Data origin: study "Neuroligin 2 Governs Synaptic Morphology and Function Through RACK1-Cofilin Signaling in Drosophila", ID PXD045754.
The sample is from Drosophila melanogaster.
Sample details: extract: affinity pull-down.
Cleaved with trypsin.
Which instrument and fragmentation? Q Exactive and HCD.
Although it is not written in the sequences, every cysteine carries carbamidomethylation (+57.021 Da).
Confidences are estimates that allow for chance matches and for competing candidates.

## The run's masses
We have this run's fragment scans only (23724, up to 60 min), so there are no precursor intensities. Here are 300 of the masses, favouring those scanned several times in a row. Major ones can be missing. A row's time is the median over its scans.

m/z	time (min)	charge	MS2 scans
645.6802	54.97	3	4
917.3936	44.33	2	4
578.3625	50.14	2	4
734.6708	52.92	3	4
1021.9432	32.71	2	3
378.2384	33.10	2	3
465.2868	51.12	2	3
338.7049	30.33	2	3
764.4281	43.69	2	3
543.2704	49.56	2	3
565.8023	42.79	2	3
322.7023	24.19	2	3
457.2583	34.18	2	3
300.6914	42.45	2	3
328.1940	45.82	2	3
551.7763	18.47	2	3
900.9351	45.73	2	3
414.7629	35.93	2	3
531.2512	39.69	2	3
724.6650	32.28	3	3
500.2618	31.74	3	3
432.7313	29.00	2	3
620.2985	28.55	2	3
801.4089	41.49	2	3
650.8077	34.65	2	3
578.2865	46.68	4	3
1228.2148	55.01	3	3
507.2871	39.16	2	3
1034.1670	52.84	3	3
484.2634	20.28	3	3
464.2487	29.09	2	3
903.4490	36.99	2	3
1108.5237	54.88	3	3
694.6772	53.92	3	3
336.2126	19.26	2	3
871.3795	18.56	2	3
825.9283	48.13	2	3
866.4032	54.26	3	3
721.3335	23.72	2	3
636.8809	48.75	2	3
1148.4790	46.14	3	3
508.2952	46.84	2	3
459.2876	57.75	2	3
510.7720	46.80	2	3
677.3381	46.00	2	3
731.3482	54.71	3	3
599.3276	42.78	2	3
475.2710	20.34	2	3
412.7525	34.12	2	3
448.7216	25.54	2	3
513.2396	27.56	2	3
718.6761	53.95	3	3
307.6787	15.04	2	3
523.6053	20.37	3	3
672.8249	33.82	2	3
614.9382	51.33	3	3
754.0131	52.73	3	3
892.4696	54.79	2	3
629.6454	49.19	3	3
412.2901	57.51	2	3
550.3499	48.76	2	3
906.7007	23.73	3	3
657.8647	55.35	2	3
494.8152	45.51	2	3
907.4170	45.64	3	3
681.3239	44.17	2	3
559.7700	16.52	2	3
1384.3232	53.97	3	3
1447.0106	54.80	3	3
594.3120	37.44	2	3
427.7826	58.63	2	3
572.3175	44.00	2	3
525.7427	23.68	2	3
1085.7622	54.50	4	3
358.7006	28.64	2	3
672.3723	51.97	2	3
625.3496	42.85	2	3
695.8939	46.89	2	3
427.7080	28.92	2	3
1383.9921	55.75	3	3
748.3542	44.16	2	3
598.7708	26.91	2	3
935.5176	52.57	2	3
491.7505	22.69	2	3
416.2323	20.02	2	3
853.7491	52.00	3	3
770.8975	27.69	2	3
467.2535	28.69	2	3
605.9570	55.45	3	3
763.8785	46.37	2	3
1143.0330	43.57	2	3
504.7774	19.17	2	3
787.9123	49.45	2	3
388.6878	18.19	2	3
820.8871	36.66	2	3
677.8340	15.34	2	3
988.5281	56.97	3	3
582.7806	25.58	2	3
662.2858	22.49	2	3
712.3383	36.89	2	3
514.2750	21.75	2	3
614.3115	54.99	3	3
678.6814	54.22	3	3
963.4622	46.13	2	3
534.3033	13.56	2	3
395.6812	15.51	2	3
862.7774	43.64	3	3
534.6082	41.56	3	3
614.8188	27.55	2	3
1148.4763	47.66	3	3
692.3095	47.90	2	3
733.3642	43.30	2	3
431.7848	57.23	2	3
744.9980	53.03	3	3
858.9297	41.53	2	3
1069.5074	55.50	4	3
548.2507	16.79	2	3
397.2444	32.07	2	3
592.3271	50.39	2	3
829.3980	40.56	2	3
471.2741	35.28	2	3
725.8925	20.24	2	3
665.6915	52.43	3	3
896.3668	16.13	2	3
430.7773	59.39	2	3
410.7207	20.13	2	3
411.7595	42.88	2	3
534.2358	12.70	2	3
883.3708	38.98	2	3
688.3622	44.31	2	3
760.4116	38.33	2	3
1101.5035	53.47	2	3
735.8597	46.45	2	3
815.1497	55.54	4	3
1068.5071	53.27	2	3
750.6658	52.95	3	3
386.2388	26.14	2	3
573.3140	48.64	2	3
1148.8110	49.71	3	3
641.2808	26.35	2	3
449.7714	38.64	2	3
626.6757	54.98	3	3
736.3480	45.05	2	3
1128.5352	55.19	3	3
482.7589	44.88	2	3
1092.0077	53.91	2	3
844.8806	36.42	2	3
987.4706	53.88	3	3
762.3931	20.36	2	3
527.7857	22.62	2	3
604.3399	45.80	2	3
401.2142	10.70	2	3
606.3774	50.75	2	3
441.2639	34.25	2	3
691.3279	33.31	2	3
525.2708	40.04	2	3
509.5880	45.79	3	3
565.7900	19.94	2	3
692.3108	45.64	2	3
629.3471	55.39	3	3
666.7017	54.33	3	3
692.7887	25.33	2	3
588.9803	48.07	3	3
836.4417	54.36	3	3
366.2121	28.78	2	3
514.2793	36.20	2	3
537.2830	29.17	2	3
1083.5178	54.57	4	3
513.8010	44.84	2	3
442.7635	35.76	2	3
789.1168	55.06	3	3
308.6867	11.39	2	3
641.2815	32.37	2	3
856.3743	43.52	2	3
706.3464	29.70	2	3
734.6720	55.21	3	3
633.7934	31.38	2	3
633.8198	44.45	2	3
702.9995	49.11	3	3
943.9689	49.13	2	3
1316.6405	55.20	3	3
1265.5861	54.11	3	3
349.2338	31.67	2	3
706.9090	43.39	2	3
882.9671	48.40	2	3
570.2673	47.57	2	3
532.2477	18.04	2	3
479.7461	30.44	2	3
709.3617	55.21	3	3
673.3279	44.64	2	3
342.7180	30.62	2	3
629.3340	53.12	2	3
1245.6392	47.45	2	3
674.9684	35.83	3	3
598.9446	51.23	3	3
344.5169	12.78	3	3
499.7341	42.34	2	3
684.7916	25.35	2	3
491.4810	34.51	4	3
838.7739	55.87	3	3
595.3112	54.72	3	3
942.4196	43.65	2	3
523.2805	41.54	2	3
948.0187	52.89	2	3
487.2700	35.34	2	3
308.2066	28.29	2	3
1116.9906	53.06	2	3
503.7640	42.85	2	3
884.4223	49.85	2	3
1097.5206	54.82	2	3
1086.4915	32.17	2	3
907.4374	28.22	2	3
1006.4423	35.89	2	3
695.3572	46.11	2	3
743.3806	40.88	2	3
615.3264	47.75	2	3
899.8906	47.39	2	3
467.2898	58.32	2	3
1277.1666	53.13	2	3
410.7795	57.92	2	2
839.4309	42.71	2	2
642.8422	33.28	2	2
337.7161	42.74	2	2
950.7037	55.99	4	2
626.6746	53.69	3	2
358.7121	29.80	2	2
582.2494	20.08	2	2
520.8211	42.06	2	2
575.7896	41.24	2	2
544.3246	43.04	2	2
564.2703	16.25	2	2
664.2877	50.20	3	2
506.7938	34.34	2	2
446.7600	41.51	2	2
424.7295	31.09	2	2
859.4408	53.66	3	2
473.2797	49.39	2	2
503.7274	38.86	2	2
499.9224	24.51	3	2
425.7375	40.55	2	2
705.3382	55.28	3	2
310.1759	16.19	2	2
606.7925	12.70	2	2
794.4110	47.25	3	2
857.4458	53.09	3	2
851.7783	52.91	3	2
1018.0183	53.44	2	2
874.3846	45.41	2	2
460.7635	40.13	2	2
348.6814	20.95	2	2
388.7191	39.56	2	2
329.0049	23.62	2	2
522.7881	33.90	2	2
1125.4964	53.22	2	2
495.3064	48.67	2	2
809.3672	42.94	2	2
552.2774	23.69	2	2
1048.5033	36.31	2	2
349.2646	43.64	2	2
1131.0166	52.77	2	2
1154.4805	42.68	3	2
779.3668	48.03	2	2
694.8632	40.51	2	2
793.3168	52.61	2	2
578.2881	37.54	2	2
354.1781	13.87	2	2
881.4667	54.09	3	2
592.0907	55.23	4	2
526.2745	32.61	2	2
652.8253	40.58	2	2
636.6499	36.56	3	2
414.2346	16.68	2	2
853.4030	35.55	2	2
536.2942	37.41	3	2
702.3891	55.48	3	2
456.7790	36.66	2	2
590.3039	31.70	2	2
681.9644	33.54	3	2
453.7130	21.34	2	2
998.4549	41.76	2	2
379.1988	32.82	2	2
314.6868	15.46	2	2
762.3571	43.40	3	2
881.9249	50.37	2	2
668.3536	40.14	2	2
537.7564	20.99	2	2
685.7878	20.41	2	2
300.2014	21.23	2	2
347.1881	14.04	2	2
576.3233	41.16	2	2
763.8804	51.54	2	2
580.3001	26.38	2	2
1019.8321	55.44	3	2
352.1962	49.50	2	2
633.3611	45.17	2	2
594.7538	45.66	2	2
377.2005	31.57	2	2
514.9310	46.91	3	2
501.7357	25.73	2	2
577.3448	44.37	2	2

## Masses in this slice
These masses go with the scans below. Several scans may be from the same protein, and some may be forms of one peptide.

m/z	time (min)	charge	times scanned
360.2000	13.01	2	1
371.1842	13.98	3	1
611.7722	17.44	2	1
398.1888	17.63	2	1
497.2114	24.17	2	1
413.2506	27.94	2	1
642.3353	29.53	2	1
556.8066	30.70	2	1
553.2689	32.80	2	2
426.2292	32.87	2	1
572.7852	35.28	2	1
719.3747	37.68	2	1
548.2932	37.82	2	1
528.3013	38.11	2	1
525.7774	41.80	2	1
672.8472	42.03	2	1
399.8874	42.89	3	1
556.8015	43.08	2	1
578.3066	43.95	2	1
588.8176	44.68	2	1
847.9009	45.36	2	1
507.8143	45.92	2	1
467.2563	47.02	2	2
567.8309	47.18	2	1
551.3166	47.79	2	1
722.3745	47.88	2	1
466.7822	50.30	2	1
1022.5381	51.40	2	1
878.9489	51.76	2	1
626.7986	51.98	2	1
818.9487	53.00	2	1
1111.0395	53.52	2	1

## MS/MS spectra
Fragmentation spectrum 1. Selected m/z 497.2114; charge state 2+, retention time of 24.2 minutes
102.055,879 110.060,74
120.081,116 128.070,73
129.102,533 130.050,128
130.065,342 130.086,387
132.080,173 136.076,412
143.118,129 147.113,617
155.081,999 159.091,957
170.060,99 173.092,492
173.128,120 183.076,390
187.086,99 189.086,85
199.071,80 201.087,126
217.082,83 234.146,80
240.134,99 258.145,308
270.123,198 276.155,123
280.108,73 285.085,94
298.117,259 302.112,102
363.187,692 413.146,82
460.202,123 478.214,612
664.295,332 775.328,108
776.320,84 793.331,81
Likeliest peptide: EAEWDSEK (prob. 99%)
Protein: Fatty acid synthase (FASN2, M9PB21)
What each peak is: y1+ +K = 147.113 | y2+ +E = 276.155 | y3+ +S = 363.187 | y4+ +D = 478.214 | y5+ +W = 664.295 | y6+ +E = 793.331 | b2+ +EA = 201.087 | y1-H2O+ = 129.102 | y1-NH3+ = 130.086 | y2-H2O+ = 258.145 | y4-H2O+ = 460.202 | y6-H2O+ = 775.328 | b2-H2O+ = 183.076 | a1+ = 102.055 | a2+ = 173.092 | internal SE-CO = 189.086 | internal SE-H2O = 199.071 | internal SE = 217.082 | internal WD = 302.112 | immonium W = 159.091

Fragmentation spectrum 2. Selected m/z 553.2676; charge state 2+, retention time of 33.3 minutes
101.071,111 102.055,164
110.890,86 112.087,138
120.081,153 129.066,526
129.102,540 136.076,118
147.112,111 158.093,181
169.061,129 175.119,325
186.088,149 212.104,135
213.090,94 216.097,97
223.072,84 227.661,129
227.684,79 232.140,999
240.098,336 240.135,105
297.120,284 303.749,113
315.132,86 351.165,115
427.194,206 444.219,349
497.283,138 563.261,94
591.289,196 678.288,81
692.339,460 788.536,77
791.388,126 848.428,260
Likeliest peptide: EQGVTFPDGR (prob. 99%)
Protein: Fatty acid synthase (FASN2, M9PB21)
What each peak is: y1+ +R = 175.119 | y2+ +G = 232.140 | y4+ +PD = 444.219 | y5+ +F = 591.289 | y6+ +T = 692.339 | y8+ +GV = 848.428 | b3+ +EQG = 315.132 | y1-NH3+ = 158.093 | y4-NH3+ = 427.194 | b2-H2O+ = 240.098 | b3-H2O+ = 297.120 | a1+ = 102.055 | internal QG = 186.088 | immonium Q = 101.071 | immonium R-NH3 = 112.087 | immonium F = 120.081

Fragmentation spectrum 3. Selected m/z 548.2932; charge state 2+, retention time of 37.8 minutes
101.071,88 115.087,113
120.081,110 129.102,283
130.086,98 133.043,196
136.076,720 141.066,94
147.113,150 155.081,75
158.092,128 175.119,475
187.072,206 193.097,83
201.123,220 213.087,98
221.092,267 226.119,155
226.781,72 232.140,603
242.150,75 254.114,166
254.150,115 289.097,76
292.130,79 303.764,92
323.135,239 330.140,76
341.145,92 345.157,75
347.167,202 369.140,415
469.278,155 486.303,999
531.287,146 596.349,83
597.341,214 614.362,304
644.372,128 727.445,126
Likeliest peptide: (-17.03)-QAADIQPTLR (prob. 99%)
Protein: GH26015p (Dmel\CG8888, Q7K3N4)
What each peak is: y1+ +R = 175.119 | y4+ +PTL = 486.303 | y5+ +Q = 614.362 | y6+ +I = 727.445 | b3+ +(-17.03)-QAA = 254.114 | b4+ +D = 369.140 | y1-NH3+ = 158.092 | y4-NH3+ = 469.278 | y5-H2O+ = 596.349 | a2+ = 155.081 | a3+ = 226.119 | a4+ = 341.145 | internal AD = 187.072 | internal IQ = 242.150 | immonium Q = 101.071

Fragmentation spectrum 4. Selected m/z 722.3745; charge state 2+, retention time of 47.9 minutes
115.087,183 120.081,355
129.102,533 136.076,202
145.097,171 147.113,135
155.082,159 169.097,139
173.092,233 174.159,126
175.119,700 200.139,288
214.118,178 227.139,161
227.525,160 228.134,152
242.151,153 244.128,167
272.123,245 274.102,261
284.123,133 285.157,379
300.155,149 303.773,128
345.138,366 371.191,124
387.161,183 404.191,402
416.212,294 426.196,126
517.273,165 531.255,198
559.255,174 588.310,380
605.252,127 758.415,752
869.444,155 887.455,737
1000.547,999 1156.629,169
Likeliest peptide: ATDGVIEGIAIGGDR (prob. 99%)
Protein: ATP-citrate synthase (Q6AWP8)
What each peak is: y1+ +R = 175.119 | y4+ +GGD = 404.191 | y5+ +I = 517.273 | y6+ +A = 588.310 | y8+ +GI = 758.415 | y9+ +E = 887.455 | y10+ +I = 1000.547 | y12+ +GV = 1156.629 | b2+ +AT = 173.092 | b4+ +DG = 345.138 | y4-NH3+ = 387.161 | y9-H2O+ = 869.444 | b2-H2O+ = 155.082 | b5-H2O+ = 426.196 | a2+ = 145.097 | internal IGG = 228.134 | internal GIA = 242.151 | internal DGV = 272.123 | internal TDG = 274.102 | internal IEG = 300.155 | internal EGIA = 371.191

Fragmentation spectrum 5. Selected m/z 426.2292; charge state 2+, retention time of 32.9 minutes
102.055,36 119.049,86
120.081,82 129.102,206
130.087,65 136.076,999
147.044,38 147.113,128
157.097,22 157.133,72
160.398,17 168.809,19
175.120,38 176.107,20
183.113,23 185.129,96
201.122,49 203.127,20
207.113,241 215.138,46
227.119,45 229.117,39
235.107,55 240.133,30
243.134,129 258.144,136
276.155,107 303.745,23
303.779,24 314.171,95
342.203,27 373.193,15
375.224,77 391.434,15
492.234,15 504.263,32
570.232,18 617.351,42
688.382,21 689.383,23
Likeliest peptide: YALEVEK (prob. 99%)
Protein: ATP-citrate synthase (Q6AWP8)
What each peak is: y1+ +K = 147.113 | y2+ +E = 276.155 | y3+ +V = 375.224 | y4+ +E = 504.263 | y5+ +L = 617.351 | y6+ +A = 688.382 | b2+ +YA = 235.107 | y1-H2O+ = 129.102 | y1-NH3+ = 130.087 | y2-H2O+ = 258.144 | a2+ = 207.113 | internal AL-CO = 157.133 | internal AL = 185.129 | internal EV-CO = 201.122 | internal LE-CO = 215.138 | internal EV = 229.117 | internal LE = 243.134 | internal ALE = 314.171 | internal LEV = 342.203 | immonium E = 102.055 | immonium Y = 136.076

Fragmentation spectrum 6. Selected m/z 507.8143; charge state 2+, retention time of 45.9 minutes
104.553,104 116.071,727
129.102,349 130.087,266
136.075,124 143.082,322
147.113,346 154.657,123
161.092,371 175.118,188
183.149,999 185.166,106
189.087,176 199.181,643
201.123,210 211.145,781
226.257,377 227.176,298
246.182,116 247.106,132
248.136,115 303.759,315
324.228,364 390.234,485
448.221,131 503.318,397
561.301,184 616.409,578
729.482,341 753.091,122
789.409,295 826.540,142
Likeliest peptide: STPLLIGSVK (prob. 99%)
Protein: Fatty acid synthase (FASN2, M9PB21)
What each peak is: y1+ +K = 147.113 | y2+ +V = 246.182 | y4+ +GS = 390.234 | y5+ +I = 503.318 | y6+ +L = 616.409 | y7+ +L = 729.482 | y8+ +P = 826.540 | b2+ +ST = 189.087 | y1-H2O+ = 129.102 | y1-NH3+ = 130.087 | a2+ = 161.092 | internal PLL = 324.228

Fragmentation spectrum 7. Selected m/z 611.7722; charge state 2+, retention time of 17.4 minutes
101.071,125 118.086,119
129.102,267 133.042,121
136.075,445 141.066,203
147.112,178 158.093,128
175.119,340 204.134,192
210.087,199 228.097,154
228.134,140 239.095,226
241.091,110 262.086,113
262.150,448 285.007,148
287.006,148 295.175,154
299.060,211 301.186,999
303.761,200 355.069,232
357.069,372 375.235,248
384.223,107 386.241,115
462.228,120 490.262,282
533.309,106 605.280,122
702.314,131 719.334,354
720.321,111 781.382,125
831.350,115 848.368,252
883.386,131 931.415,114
Likeliest peptide: INM(+15.99)ENDDISR (prob. 99%)
Protein: Mitogen-activated protein kinase ERK-A (rl, P40417)
What each peak is: y1+ +R = 175.119 | y2+ +S = 262.150 | y3+ +I = 375.235 | y4+ +D = 490.262 | y5+ +D = 605.280 | y6+ +N = 719.334 | y7+ +E = 848.368 | b2+ +IN = 228.134 | y1-NH3+ = 158.093 | y6-NH3+ = 702.314 | y7-NH3+ = 831.350 | y8-CH4SO+ = 931.415

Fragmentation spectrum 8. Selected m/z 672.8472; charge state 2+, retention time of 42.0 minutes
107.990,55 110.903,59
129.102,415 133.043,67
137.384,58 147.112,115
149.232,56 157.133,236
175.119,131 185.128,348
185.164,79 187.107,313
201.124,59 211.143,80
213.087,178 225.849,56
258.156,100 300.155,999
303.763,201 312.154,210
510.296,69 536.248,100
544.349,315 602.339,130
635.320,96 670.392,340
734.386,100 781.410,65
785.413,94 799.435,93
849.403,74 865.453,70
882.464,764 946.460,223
Likeliest peptide: IADVPDVVVDRM(+15.99) (prob. 99%)
Protein: Isoform A of Calcium-transporting ATPase sarcoplasmic/endoplasmic reticulum type (SERCA, P22700-2)
What each peak is: y4+ = 536.248 | y5+ +V = 635.320 | y6+ +V = 734.386 | y8+ +PD = 946.460 | b2+ +IA = 185.128 | b3+ +D = 300.155 | y2-CH4SO+ = 258.156 | y6-CH4SO+ = 670.392 | y7-CH4SO+ = 785.413 | y8-CH4SO+ = 882.464 | a2+ = 157.133 | internal DVP = 312.154

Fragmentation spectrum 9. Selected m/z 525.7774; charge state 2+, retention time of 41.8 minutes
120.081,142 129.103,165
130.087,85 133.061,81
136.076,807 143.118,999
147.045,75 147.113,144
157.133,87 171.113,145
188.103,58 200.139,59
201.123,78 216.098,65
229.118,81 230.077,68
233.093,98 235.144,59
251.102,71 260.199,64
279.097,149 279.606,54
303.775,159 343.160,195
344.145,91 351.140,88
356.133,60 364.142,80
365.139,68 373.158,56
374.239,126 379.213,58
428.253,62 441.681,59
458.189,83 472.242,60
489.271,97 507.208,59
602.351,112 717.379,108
Likeliest peptide: AVYDLDNIK (prob. 99%)
Protein: UDP-glucose:glycoprotein glucosyltransferase (Uggt, Q09332)
What each peak is: y1+ +K = 147.113 | y2+ +I = 260.199 | y3+ +N = 374.239 | y4+ +D = 489.271 | y5+ +L = 602.351 | y6+ +D = 717.379 | b2+ +AV = 171.113 | y1-H2O+ = 129.103 | y1-NH3+ = 130.087 | y4-NH3+ = 472.242 | a2+ = 143.118 | internal DL-CO = 201.123 | internal DL = 229.118 | internal DN = 230.077 | internal YD-CO = 251.102 | internal YD = 279.097 | internal LDN = 343.160 | internal DLD = 344.145 | internal DLDN = 458.189 | internal YDLD = 507.208 | immonium Y = 136.076

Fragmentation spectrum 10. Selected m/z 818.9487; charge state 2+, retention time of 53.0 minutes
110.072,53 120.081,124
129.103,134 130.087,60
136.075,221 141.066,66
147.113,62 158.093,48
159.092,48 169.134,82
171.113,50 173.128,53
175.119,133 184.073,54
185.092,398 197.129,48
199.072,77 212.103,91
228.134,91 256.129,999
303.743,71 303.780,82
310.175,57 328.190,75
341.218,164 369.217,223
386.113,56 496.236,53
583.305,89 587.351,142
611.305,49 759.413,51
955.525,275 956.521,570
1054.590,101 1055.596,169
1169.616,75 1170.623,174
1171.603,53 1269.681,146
Likeliest peptide: not identified

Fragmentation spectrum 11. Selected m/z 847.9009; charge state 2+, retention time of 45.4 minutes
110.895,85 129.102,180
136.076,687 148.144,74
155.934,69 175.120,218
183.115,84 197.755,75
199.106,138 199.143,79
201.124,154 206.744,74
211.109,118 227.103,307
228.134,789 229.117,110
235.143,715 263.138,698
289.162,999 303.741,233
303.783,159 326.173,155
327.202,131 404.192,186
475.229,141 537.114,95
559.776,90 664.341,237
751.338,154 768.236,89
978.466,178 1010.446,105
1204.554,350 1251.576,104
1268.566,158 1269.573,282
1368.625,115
Likeliest peptide: YVVEPEVQFEAN(+0.98)GGR (prob. 99%)
Protein: UDP-glucose:glycoprotein glucosyltransferase (Uggt, Q09332)
What each peak is: y1+ +R = 175.120 | y3+ +GG = 289.162 | y4+ +N(+0.98) = 404.192 | y5+ +A = 475.229 | y7+ +FE = 751.338 | y9+ +VQ = 978.466 | y11+ +PE = 1204.554 | b2+ +YV = 263.138 | a2+ = 235.143 | internal EP-CO = 199.106 | internal VV = 199.143 | internal VE-CO = 201.124 | internal VE-H2O = 211.109 | internal EP = 227.103 | internal VQ = 228.134 | internal VE = 229.117 | internal VEP = 326.173 | immonium Y = 136.076

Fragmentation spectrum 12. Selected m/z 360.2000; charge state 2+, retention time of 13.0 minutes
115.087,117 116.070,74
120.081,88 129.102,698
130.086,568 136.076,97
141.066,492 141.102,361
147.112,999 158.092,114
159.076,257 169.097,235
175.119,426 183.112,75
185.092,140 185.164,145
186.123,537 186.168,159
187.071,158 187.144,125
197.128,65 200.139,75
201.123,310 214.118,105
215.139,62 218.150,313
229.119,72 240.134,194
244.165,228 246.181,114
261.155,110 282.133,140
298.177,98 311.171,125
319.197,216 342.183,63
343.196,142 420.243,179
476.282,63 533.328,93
Likeliest peptide: ADLTTAK (prob. 90%)
Protein: GH01208p (Dmel\CG17292, Q7K3Z8)
What each peak is: y1+ +K = 147.112 | y2+ +A = 218.150 | y3+ +T = 319.197 | y4+ +T = 420.243 | y5+ +L = 533.328 | b2+ +AD = 187.071 | y1-H2O+ = 129.102 | y1-NH3+ = 130.086 | y2-H2O+ = 200.139 | y2-NH3+ = 201.123 | a2+ = 159.076

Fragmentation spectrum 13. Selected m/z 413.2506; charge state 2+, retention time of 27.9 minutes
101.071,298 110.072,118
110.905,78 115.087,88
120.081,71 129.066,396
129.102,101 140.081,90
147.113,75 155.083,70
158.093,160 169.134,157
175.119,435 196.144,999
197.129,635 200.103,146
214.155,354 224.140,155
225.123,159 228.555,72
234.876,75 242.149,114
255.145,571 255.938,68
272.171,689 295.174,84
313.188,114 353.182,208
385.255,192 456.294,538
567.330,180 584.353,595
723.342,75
Likeliest peptide: QIQAIPR (prob. 98%)
Protein: Fatty acid synthase (FASN2, M9PB21)
What each peak is: y1+ +R = 175.119 | y2+ +P = 272.171 | y3+ +I = 385.255 | y4+ +A = 456.294 | y5+ +Q = 584.353 | b2+ +QI = 242.149 | y1-NH3+ = 158.093 | y2-NH3+ = 255.145 | y5-NH3+ = 567.330 | b2-H2O+ = 224.140 | b2-NH3+ = 225.123 | b3-NH3+ = 353.182 | a1+ = 101.071 | a2+ = 214.155 | internal QA = 200.103 | internal IQA = 313.188

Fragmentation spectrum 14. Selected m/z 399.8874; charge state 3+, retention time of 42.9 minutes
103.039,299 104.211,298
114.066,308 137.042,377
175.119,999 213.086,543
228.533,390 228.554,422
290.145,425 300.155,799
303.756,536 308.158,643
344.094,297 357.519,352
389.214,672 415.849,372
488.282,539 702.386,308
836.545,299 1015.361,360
Relative to scan 8, this peptide measures about 147.04 Da lighter. Recurring here: that scan's b3+. Shifted by that mass: scan 8's y4+ to 389.214 (y3+ here), y5+ to 488.282 (y4+ here).
Likeliest peptide: IADVPDVVVDR (prob. 99%)
Protein: Isoform A of Calcium-transporting ATPase sarcoplasmic/endoplasmic reticulum type (SERCA, P22700-2)
What each peak is: y1+ +R = 175.119 | y2+ +D = 290.145 | y3+ +V = 389.214 | y4+ +V = 488.282 | b3+ +IAD = 300.155 | internal PD = 213.086

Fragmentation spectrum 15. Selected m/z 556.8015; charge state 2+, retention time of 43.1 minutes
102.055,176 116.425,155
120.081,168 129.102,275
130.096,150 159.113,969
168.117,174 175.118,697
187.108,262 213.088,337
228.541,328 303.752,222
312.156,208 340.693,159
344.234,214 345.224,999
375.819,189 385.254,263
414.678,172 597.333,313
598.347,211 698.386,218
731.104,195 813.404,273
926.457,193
Likeliest peptide: SVLDTPDLPR (prob. 99%)
Protein: Fatty acid synthase (FASN2, M9PB21)
What each peak is: y1+ +R = 175.118 | y3+ +LP = 385.254 | y5+ +PD = 597.333 | y6+ +T = 698.386 | y7+ +D = 813.404 | b2+ +SV = 187.108 | y6-H2O++ = 340.693 | a2+ = 159.113 | internal PD = 213.088

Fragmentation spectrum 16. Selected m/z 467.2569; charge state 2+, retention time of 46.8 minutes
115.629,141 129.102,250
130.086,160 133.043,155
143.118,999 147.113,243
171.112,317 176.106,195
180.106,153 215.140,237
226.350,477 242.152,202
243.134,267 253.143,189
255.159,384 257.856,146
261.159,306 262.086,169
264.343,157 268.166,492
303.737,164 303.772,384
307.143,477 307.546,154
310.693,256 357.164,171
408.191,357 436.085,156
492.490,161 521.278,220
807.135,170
Likeliest peptide: GLLELTCK (prob. 99%)
Protein: GEO01111p1 (SkpA, O77430)
What each peak is: y1+ +K = 147.113 | y2+ +C = 307.143 | y3+ +T = 408.191 | y4+ +L = 521.278 | b2+ +GL = 171.112 | y1-H2O+ = 129.102 | y1-NH3+ = 130.086 | a2+ = 143.118 | immonium C(cam) = 133.043

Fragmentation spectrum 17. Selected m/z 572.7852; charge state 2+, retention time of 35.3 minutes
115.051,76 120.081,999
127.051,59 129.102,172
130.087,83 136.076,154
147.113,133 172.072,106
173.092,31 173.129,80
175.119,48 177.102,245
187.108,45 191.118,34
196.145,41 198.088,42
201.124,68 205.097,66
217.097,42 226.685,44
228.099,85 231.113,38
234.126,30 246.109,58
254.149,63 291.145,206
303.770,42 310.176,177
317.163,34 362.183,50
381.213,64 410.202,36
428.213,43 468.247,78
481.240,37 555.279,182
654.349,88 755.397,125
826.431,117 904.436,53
Likeliest peptide: GGGFATVSSAYK (prob. 99%)
Protein: Myosin heavy chain, muscle (Mhc, P05661)
What each peak is: y1+ +K = 147.113 | y2+ +Y = 310.176 | y3+ +A = 381.213 | y4+ +S = 468.247 | y5+ +S = 555.279 | y6+ +V = 654.349 | y7+ +T = 755.397 | y8+ +A = 826.431 | b2+ +GG = 115.051 | b3+ +G = 172.072 | y1-H2O+ = 129.102 | y1-NH3+ = 130.087 | internal AT = 173.092 | internal TV-CO = 173.129 | internal GF-CO = 177.102 | internal VS = 187.108 | internal TV = 201.124 | internal GF = 205.097 | internal SSA-H2O = 228.099 | internal SSA = 246.109 | immonium F = 120.081 | immonium Y = 136.076

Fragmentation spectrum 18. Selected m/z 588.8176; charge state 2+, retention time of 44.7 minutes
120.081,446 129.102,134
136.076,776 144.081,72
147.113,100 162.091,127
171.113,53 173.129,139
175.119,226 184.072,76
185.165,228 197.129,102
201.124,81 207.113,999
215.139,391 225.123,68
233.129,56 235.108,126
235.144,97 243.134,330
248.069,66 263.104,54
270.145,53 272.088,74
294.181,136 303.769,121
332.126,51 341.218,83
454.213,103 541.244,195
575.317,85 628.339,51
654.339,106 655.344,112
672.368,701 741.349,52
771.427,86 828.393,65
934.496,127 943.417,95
Likeliest peptide: ELYVPTGIER (prob. 99%)
Protein: Fatty acid synthase (FASN2, M9PB21)
What each peak is: y1+ +R = 175.119 | y5+ = 575.317 | y6+ +P = 672.368 | y7+ +V = 771.427 | y8+ +Y = 934.496 | b2+ +EL = 243.134 | y6-NH3+ = 655.344 | b2-H2O+ = 225.123 | a2+ = 215.139 | internal GI = 171.113 | internal VP = 197.129 | immonium Y = 136.076
Likely co-fragmented peptide: SFDSSISCFK (2+, m/z 589.26): y1+ = 147.113 | b2+ = 235.108 | y2+ = 294.181 | y3+ = 454.213 | y4+ = 541.244 | y7+ = 828.393 | y8+ = 943.417

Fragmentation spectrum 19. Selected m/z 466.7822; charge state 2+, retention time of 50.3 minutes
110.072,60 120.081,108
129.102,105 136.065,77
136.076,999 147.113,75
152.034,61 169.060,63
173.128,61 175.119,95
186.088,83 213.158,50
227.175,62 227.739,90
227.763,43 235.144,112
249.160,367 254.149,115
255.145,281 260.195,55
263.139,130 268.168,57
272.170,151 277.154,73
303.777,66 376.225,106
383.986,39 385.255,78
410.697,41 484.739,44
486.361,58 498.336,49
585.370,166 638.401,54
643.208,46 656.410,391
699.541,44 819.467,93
Likeliest peptide: LYASLLPR (prob. 99%)
Protein: UDP-glucose:glycoprotein glucosyltransferase (Uggt, Q09332)
What each peak is: y1+ +R = 175.119 | y2+ +P = 272.170 | y3+ +L = 385.255 | y4+ +L = 498.336 | y5+ +S = 585.370 | y6+ +A = 656.410 | y7+ +Y = 819.467 | b2+ +LY = 277.154 | y2-NH3+ = 255.145 | y6-H2O+ = 638.401 | a2+ = 249.160 | internal LL = 227.175 | immonium Y = 136.076

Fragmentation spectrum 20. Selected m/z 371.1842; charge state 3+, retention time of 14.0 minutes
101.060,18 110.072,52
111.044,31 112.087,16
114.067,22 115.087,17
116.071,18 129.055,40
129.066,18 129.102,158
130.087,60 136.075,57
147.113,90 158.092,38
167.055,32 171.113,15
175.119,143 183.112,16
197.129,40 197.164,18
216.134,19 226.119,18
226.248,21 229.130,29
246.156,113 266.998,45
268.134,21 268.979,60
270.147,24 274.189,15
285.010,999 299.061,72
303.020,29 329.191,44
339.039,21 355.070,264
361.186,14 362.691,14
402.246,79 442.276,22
Likeliest peptide: SKYESDGVAR (prob. 90%)
Protein: Myosin heavy chain, muscle (Mhc, P05661)
What each peak is: y1+ +R = 175.119 | y2+ +A = 246.156 | y4+ +GV = 402.246 | b2+ +SK = 216.134 | y1-NH3+ = 158.092 | y2-NH3+ = 229.130 | b3-H2O+ = 361.186 | immonium R-NH3 = 112.087 | immonium Y = 136.075

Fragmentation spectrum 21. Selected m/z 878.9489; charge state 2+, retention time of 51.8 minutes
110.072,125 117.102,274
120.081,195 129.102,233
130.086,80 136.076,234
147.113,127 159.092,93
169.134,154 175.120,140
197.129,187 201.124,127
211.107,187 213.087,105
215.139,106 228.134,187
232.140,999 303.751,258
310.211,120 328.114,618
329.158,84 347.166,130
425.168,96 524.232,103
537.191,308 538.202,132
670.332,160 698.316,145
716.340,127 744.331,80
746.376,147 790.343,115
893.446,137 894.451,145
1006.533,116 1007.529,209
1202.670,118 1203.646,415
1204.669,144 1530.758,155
Likeliest peptide: VQPDDPVLFAQLSN(+0.98)GR (prob. 99%)
Protein: Coatomer subunit beta (betaCOP, P45437)
What each peak is: y1+ +R = 175.120 | y2+ +G = 232.140 | y3+ +N(+0.98) = 347.166 | y7+ = 746.376 | y8+ +F = 893.446 | y9+ +L = 1006.533 | y11+ +PV = 1202.670 | b2+ +VQ = 228.134 | y3-H2O+ = 329.158 | b2-NH3+ = 211.107 | internal PVL = 310.211 | internal PDD = 328.114 | internal PDDP = 425.168 | internal PDDPV = 524.232 | immonium F = 120.081 | y8+ iso1 = 894.451

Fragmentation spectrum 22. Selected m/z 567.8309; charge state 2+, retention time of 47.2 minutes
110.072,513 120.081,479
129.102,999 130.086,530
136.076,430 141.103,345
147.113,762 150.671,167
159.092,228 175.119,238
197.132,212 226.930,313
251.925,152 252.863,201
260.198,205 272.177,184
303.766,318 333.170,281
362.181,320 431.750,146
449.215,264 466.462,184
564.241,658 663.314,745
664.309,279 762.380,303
Likeliest peptide: (-17.03)-QLHSDVVLIK (prob. 99%)
Protein: Fatty acid synthase (FASN2, M9PB21)
What each peak is: y1+ +K = 147.113 | y2+ +I = 260.198 | b3+ +(-17.03)-QLH = 362.181 | b4+ +S = 449.215 | b5+ +D = 564.241 | b6+ +V = 663.314 | b7+ +V = 762.380 | y1-H2O+ = 129.102 | y1-NH3+ = 130.086 | a2+ = 197.132 | immonium H = 110.072

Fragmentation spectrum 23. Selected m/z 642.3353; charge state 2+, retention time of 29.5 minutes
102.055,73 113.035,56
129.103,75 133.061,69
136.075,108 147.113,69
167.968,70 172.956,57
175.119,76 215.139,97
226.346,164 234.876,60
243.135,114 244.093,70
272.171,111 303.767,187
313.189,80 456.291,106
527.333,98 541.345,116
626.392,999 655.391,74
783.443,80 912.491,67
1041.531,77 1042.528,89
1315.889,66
Likeliest peptide: LEEEQQAALPR (prob. 99%)
Protein: Fatty acid synthase (FASN2, M9PB21)
What each peak is: y1+ +R = 175.119 | y2+ +P = 272.171 | y4+ +AL = 456.291 | y5+ +A = 527.333 | y6+ +Q = 655.391 | y7+ +Q = 783.443 | y8+ +E = 912.491 | y9+ +E = 1041.531 | b2+ +LE = 243.135 | a2+ = 215.139 | immonium E = 102.055 | y9+ iso1 = 1042.528

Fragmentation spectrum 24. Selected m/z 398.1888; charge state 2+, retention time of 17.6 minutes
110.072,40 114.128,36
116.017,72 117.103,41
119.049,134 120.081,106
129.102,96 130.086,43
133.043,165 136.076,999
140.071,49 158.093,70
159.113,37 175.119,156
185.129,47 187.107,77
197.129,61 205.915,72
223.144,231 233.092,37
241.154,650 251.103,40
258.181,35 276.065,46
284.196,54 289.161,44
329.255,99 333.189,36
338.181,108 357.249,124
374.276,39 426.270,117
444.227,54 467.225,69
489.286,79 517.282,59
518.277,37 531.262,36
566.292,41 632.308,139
Likeliest peptide: YTAGNGGR (prob. 50%)
Protein: Farmer, isoform H (frm, B7Z0B9), if the peptide is right
What each peak is: y1+ +R = 175.119 | y3+ +GG = 289.161 | y6+ +AGN = 531.262 | y7+ +T = 632.308 | y1-NH3+ = 158.093 | immonium Y = 136.076

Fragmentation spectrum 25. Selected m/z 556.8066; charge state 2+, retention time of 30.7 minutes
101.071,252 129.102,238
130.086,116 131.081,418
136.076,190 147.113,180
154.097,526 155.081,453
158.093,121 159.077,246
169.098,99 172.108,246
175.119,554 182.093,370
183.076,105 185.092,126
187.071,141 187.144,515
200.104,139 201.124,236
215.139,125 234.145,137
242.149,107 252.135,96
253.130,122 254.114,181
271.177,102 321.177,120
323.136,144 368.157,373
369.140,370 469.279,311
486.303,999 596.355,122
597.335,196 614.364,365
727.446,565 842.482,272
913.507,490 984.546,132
Compared with scan 3, the neutral mass is about 17.03 Da heavier. The peaks in common include scan 3's y1+, y4+, y5+ and y6+.
Likeliest peptide: QAADIQPTLR (prob. 99%)
Protein: GH26015p (Dmel\CG8888, Q7K3N4)
What each peak is: y1+ +R = 175.119 | y4+ +PTL = 486.303 | y5+ +Q = 614.364 | y6+ +I = 727.446 | y7+ +D = 842.482 | y8+ +A = 913.507 | y9+ +A = 984.546 | b2+ +QA = 200.104 | y1-NH3+ = 158.093 | y2-NH3+ = 271.177 | y4-NH3+ = 469.279 | y5-H2O+ = 596.355 | y5-NH3+ = 597.335 | b2-H2O+ = 182.093 | b2-NH3+ = 183.076 | b3-H2O+ = 253.130 | b3-NH3+ = 254.114 | b4-H2O+ = 368.157 | b4-NH3+ = 369.140 | a1+ = 101.071 | a2+ = 172.108 | internal AD-CO = 159.077 | internal AD = 187.071 | internal TL-CO = 187.144 | internal TL = 215.139 | internal IQ = 242.149

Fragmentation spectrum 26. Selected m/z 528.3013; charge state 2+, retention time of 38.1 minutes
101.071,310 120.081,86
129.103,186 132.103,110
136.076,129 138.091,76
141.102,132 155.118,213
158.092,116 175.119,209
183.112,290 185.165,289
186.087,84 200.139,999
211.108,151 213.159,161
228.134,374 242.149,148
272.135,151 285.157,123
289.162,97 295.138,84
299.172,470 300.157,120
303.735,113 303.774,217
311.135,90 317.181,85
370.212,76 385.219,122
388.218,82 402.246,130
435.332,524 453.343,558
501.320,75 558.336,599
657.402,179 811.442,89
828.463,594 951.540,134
Likeliest peptide: NLGNVGVLNR (prob. 99%)
Protein: UDP-glucose:glycoprotein glucosyltransferase (Uggt, Q09332)
What each peak is: y1+ +R = 175.119 | y2+ +N = 289.162 | y3+ +L = 402.246 | y4+ +V = 501.320 | y5+ +G = 558.336 | y6+ +V = 657.402 | y8+ +GN = 828.463 | b2+ +NL = 228.134 | b3+ +G = 285.157 | y1-NH3+ = 158.092 | y2-NH3+ = 272.135 | y3-NH3+ = 385.219 | y8-NH3+ = 811.442 | b2-NH3+ = 211.108 | a2+ = 200.139 | internal VL-CO = 185.165 | internal VL = 213.159 | internal NVGV = 370.212

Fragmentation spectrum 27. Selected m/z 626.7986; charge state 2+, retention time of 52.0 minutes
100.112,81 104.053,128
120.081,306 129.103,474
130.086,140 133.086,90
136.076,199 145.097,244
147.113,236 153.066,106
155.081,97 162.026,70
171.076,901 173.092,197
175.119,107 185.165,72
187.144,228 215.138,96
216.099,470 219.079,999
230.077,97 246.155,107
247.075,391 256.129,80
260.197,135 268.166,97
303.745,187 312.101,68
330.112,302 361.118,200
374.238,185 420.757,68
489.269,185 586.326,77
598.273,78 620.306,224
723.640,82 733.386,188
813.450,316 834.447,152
Likeliest peptide: DMTATLMDNLK (prob. 99%)
Protein: UDP-glucose:glycoprotein glucosyltransferase (Uggt, Q09332)
What each peak is: y1+ +K = 147.113 | y2+ +L = 260.197 | y3+ +N = 374.238 | y4+ +D = 489.269 | y5+ +M = 620.306 | y6+ +L = 733.386 | y7+ +T = 834.447 | b2+ +DM = 247.075 | y1-H2O+ = 129.103 | y1-NH3+ = 130.086 | b3-H2O+ = 330.112 | a2+ = 219.079 | internal MDN = 361.118 | immonium M = 104.053

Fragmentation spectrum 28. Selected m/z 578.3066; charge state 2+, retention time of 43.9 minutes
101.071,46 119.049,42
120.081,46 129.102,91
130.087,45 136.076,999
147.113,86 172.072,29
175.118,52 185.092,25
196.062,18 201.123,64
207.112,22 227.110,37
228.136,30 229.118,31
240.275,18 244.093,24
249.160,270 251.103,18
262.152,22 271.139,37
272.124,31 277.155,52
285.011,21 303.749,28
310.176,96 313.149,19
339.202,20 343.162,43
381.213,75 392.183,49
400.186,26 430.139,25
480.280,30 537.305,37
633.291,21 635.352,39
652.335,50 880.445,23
Likeliest peptide: YLDINGVAYK (prob. 99%)
Protein: UDP-glucose:glycoprotein glucosyltransferase (Uggt, Q09332)
What each peak is: y1+ +K = 147.113 | y2+ +Y = 310.176 | y3+ +A = 381.213 | y4+ +V = 480.280 | y5+ +G = 537.305 | b2+ +YL = 277.155 | b3+ +D = 392.183 | y1-H2O+ = 129.102 | y1-NH3+ = 130.087 | a2+ = 249.160 | internal NG = 172.072 | internal LD-CO = 201.123 | internal IN = 228.136 | internal LD = 229.118 | internal NGV = 271.139 | internal DIN = 343.162 | immonium Y = 136.076

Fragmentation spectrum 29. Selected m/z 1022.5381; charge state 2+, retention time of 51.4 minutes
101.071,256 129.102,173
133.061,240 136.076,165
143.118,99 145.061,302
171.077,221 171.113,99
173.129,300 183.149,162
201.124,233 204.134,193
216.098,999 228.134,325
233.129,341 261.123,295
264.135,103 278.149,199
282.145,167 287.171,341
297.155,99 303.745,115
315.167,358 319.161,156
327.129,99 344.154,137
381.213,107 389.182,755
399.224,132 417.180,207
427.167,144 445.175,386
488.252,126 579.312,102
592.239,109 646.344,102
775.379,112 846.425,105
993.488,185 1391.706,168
Likeliest peptide: SGAVQPLPTTVFAEQEIEK (prob. 90%)
Protein: Fatty acid synthase (FASN2, M9PB21)
What each peak is: y5+ = 646.344 | y6+ +E = 775.379 | y7+ +A = 846.425 | y8+ +F = 993.488 | y12+ = 1391.706 | b2+ +SG = 145.061 | b3+ +A = 216.098 | b4+ +V = 315.167 | y1-H2O+ = 129.102 | b4-H2O+ = 297.155 | a4+ = 287.171 | internal GAV = 228.134 | internal PTTV = 399.224 | immonium Q = 101.071

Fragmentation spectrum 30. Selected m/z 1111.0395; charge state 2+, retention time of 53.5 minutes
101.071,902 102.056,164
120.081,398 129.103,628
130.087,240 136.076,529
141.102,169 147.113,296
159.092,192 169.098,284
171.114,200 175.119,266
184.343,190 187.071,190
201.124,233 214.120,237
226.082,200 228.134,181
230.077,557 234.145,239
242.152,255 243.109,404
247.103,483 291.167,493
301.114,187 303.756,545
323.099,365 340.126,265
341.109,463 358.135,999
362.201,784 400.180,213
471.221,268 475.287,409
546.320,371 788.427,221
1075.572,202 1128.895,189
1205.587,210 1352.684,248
Likeliest peptide: DNQLGENVFESSLNQALAGSK (prob. 99%)
Protein: Coatomer subunit beta (betaCOP, P45437)
What each peak is: y1+ +K = 147.113 | y2+ +S = 234.145 | y3+ +G = 291.167 | y4+ +A = 362.201 | y5+ +L = 475.287 | y6+ +A = 546.320 | y8+ +NQ = 788.427 | y11+ +SSL = 1075.572 | b2+ +DN = 230.077 | b3+ +Q = 358.135 | b4+ +L = 471.221 | y1-H2O+ = 129.103 | y1-NH3+ = 130.087 | b3-H2O+ = 340.126 | b3-NH3+ = 341.109 | internal LG = 171.114 | internal GE = 187.071 | internal SL = 201.124 | internal NV = 214.120 | internal LN = 228.134 | internal QL = 242.152 | internal NQ = 243.109 | internal GEN = 301.114 | internal GENV = 400.180 | immonium Q = 101.071 | immonium E = 102.056 | immonium F = 120.081

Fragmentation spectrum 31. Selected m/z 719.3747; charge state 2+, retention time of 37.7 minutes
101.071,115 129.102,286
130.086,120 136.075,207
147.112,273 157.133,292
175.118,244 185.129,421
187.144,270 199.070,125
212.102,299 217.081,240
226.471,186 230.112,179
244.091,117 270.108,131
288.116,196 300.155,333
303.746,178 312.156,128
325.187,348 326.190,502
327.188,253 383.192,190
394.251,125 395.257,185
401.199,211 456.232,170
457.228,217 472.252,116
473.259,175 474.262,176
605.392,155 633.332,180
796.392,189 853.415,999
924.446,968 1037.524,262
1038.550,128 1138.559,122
Likeliest peptide: LADTLAGYTQQTR (prob. 90%)
Protein: Fatty acid synthase (FASN2, M9PB21)
What each peak is: y1+ +R = 175.118 | y5+ = 633.332 | y6+ +Y = 796.392 | y7+ +G = 853.415 | y8+ +A = 924.446 | y9+ +L = 1037.524 | b2+ +LA = 185.129 | b3+ +D = 300.155 | b4+ +T = 401.199 | b4-H2O+ = 383.192 | a2+ = 157.133 | internal DT-H2O = 199.070 | internal TQ-H2O = 212.102 | internal DT = 217.081 | internal TQ = 230.112 | internal ADT-H2O = 270.108 | internal ADT = 288.116 | immonium Q = 101.071 | immonium Y = 136.075

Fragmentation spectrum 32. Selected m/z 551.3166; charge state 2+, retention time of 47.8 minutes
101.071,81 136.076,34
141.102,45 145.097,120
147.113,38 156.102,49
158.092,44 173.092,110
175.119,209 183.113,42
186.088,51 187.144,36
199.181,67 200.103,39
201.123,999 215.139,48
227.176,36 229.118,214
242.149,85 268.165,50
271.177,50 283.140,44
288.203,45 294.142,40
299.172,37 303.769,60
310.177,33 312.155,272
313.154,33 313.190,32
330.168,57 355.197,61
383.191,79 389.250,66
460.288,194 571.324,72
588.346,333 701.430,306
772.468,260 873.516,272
Likeliest peptide: DLTALQATIR (prob. 99%)
Protein: ATP synthase subunit O, mitochondrial (ATPsynO, Q24439)
What each peak is: y1+ +R = 175.119 | y2+ +I = 288.203 | y3+ +T = 389.250 | y4+ +A = 460.288 | y5+ +Q = 588.346 | y6+ +L = 701.430 | y7+ +A = 772.468 | y8+ +T = 873.516 | b2+ +DL = 229.118 | b3+ +T = 330.168 | y1-NH3+ = 158.092 | y2-NH3+ = 271.177 | y5-NH3+ = 571.324 | b3-H2O+ = 312.155 | b4-H2O+ = 383.191 | a2+ = 201.123 | internal TA-CO = 145.097 | internal TA = 173.092 | internal LT-CO = 187.144 | internal QA = 200.103 | internal LT = 215.139 | internal LQ = 242.149 | internal ALQ = 313.190 | immonium Q = 101.071

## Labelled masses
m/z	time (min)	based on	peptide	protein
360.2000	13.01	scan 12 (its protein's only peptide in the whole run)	ADLTTAK	GH01208p (Q7K3Z8) (rests on one peptide)
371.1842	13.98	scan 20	SKYESDGVAR	Mhc
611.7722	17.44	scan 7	INM(+15.99)ENDDISR	rl
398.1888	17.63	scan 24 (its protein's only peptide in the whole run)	YTAGNGGR (uncertain)	frm, if the peptide is right (rests on one peptide)
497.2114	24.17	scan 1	EAEWDSEK	FASN2
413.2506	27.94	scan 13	QIQAIPR	FASN2
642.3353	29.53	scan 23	LEEEQQAALPR	FASN2
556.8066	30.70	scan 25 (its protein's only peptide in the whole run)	QAADIQPTLR	GH26015p (Q7K3N4) (rests on one peptide)
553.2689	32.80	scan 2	EQGVTFPDGR	FASN2
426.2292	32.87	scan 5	YALEVEK	ATP-citrate synthase (Q6AWP8)
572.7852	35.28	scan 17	GGGFATVSSAYK	Mhc
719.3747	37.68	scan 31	LADTLAGYTQQTR	FASN2
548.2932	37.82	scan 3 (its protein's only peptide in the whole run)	(-17.03)-QAADIQPTLR	GH26015p (Q7K3N4) (rests on one peptide)
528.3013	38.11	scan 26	NLGNVGVLNR	Uggt
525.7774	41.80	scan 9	AVYDLDNIK	Uggt
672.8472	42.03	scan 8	IADVPDVVVDRM(+15.99)	SERCA
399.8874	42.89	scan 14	IADVPDVVVDR	SERCA
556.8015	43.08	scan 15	SVLDTPDLPR	FASN2
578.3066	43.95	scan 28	YLDINGVAYK	Uggt
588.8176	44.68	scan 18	ELYVPTGIER	FASN2
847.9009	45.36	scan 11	YVVEPEVQFEAN(+0.98)GGR	Uggt
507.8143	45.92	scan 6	STPLLIGSVK	FASN2
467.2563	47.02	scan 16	GLLELTCK	SkpA
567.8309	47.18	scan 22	(-17.03)-QLHSDVVLIK	FASN2
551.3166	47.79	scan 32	DLTALQATIR	ATPsynO
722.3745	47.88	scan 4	ATDGVIEGIAIGGDR	ATP-citrate synthase (Q6AWP8)
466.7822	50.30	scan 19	LYASLLPR	Uggt
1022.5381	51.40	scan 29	SGAVQPLPTTVFAEQEIEK	FASN2
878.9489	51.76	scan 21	VQPDDPVLFAQLSN(+0.98)GR	betaCOP
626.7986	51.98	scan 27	DMTATLMDNLK	Uggt
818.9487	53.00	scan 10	no label	-
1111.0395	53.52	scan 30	DNQLGENVFESSLNQALAGSK	betaCOP

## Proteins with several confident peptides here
- Scans 1, 2, 6, 13, 15, 18, 22, 23, 29 and 31: 10 peptides of Fatty acid synthase (FASN2, M9PB21). These scans cover residues 276-285, 336-345, 634-643, 745-752, 1063-1072, 1727-1745, 1765-1775, 1778-1784, 2312-2324 and 2349-2358 of its 2410 residues.
- Scans 4 and 5: 2 peptides of ATP-citrate synthase (Q6AWP8). These scans cover residues 689-703 and 1018-1024 of its 1112 residues.
- Scans 8 and 14: 2 peptides of Isoform A of Calcium-transporting ATPase sarcoplasmic/endoplasmic reticulum type (SERCA, P22700-2). These scans cover residues 991-1002 of its 1002 residues.
- Scans 9, 11, 19, 26, 27 and 28: 6 peptides of UDP-glucose:glycoprotein glucosyltransferase (Uggt, Q09332). These scans cover residues 700-719, 724-734, 929-936, 1019-1033 and 1067-1075 of its 1548 residues.
- Scans 17 and 20: 2 peptides of Myosin heavy chain, muscle (Mhc, P05661). These scans cover residues 642-653 and 1372-1381 of its 1962 residues.
- Scans 21 and 30: 2 peptides of Coatomer subunit beta (betaCOP, P45437). These scans cover residues 676-712 of its 964 residues.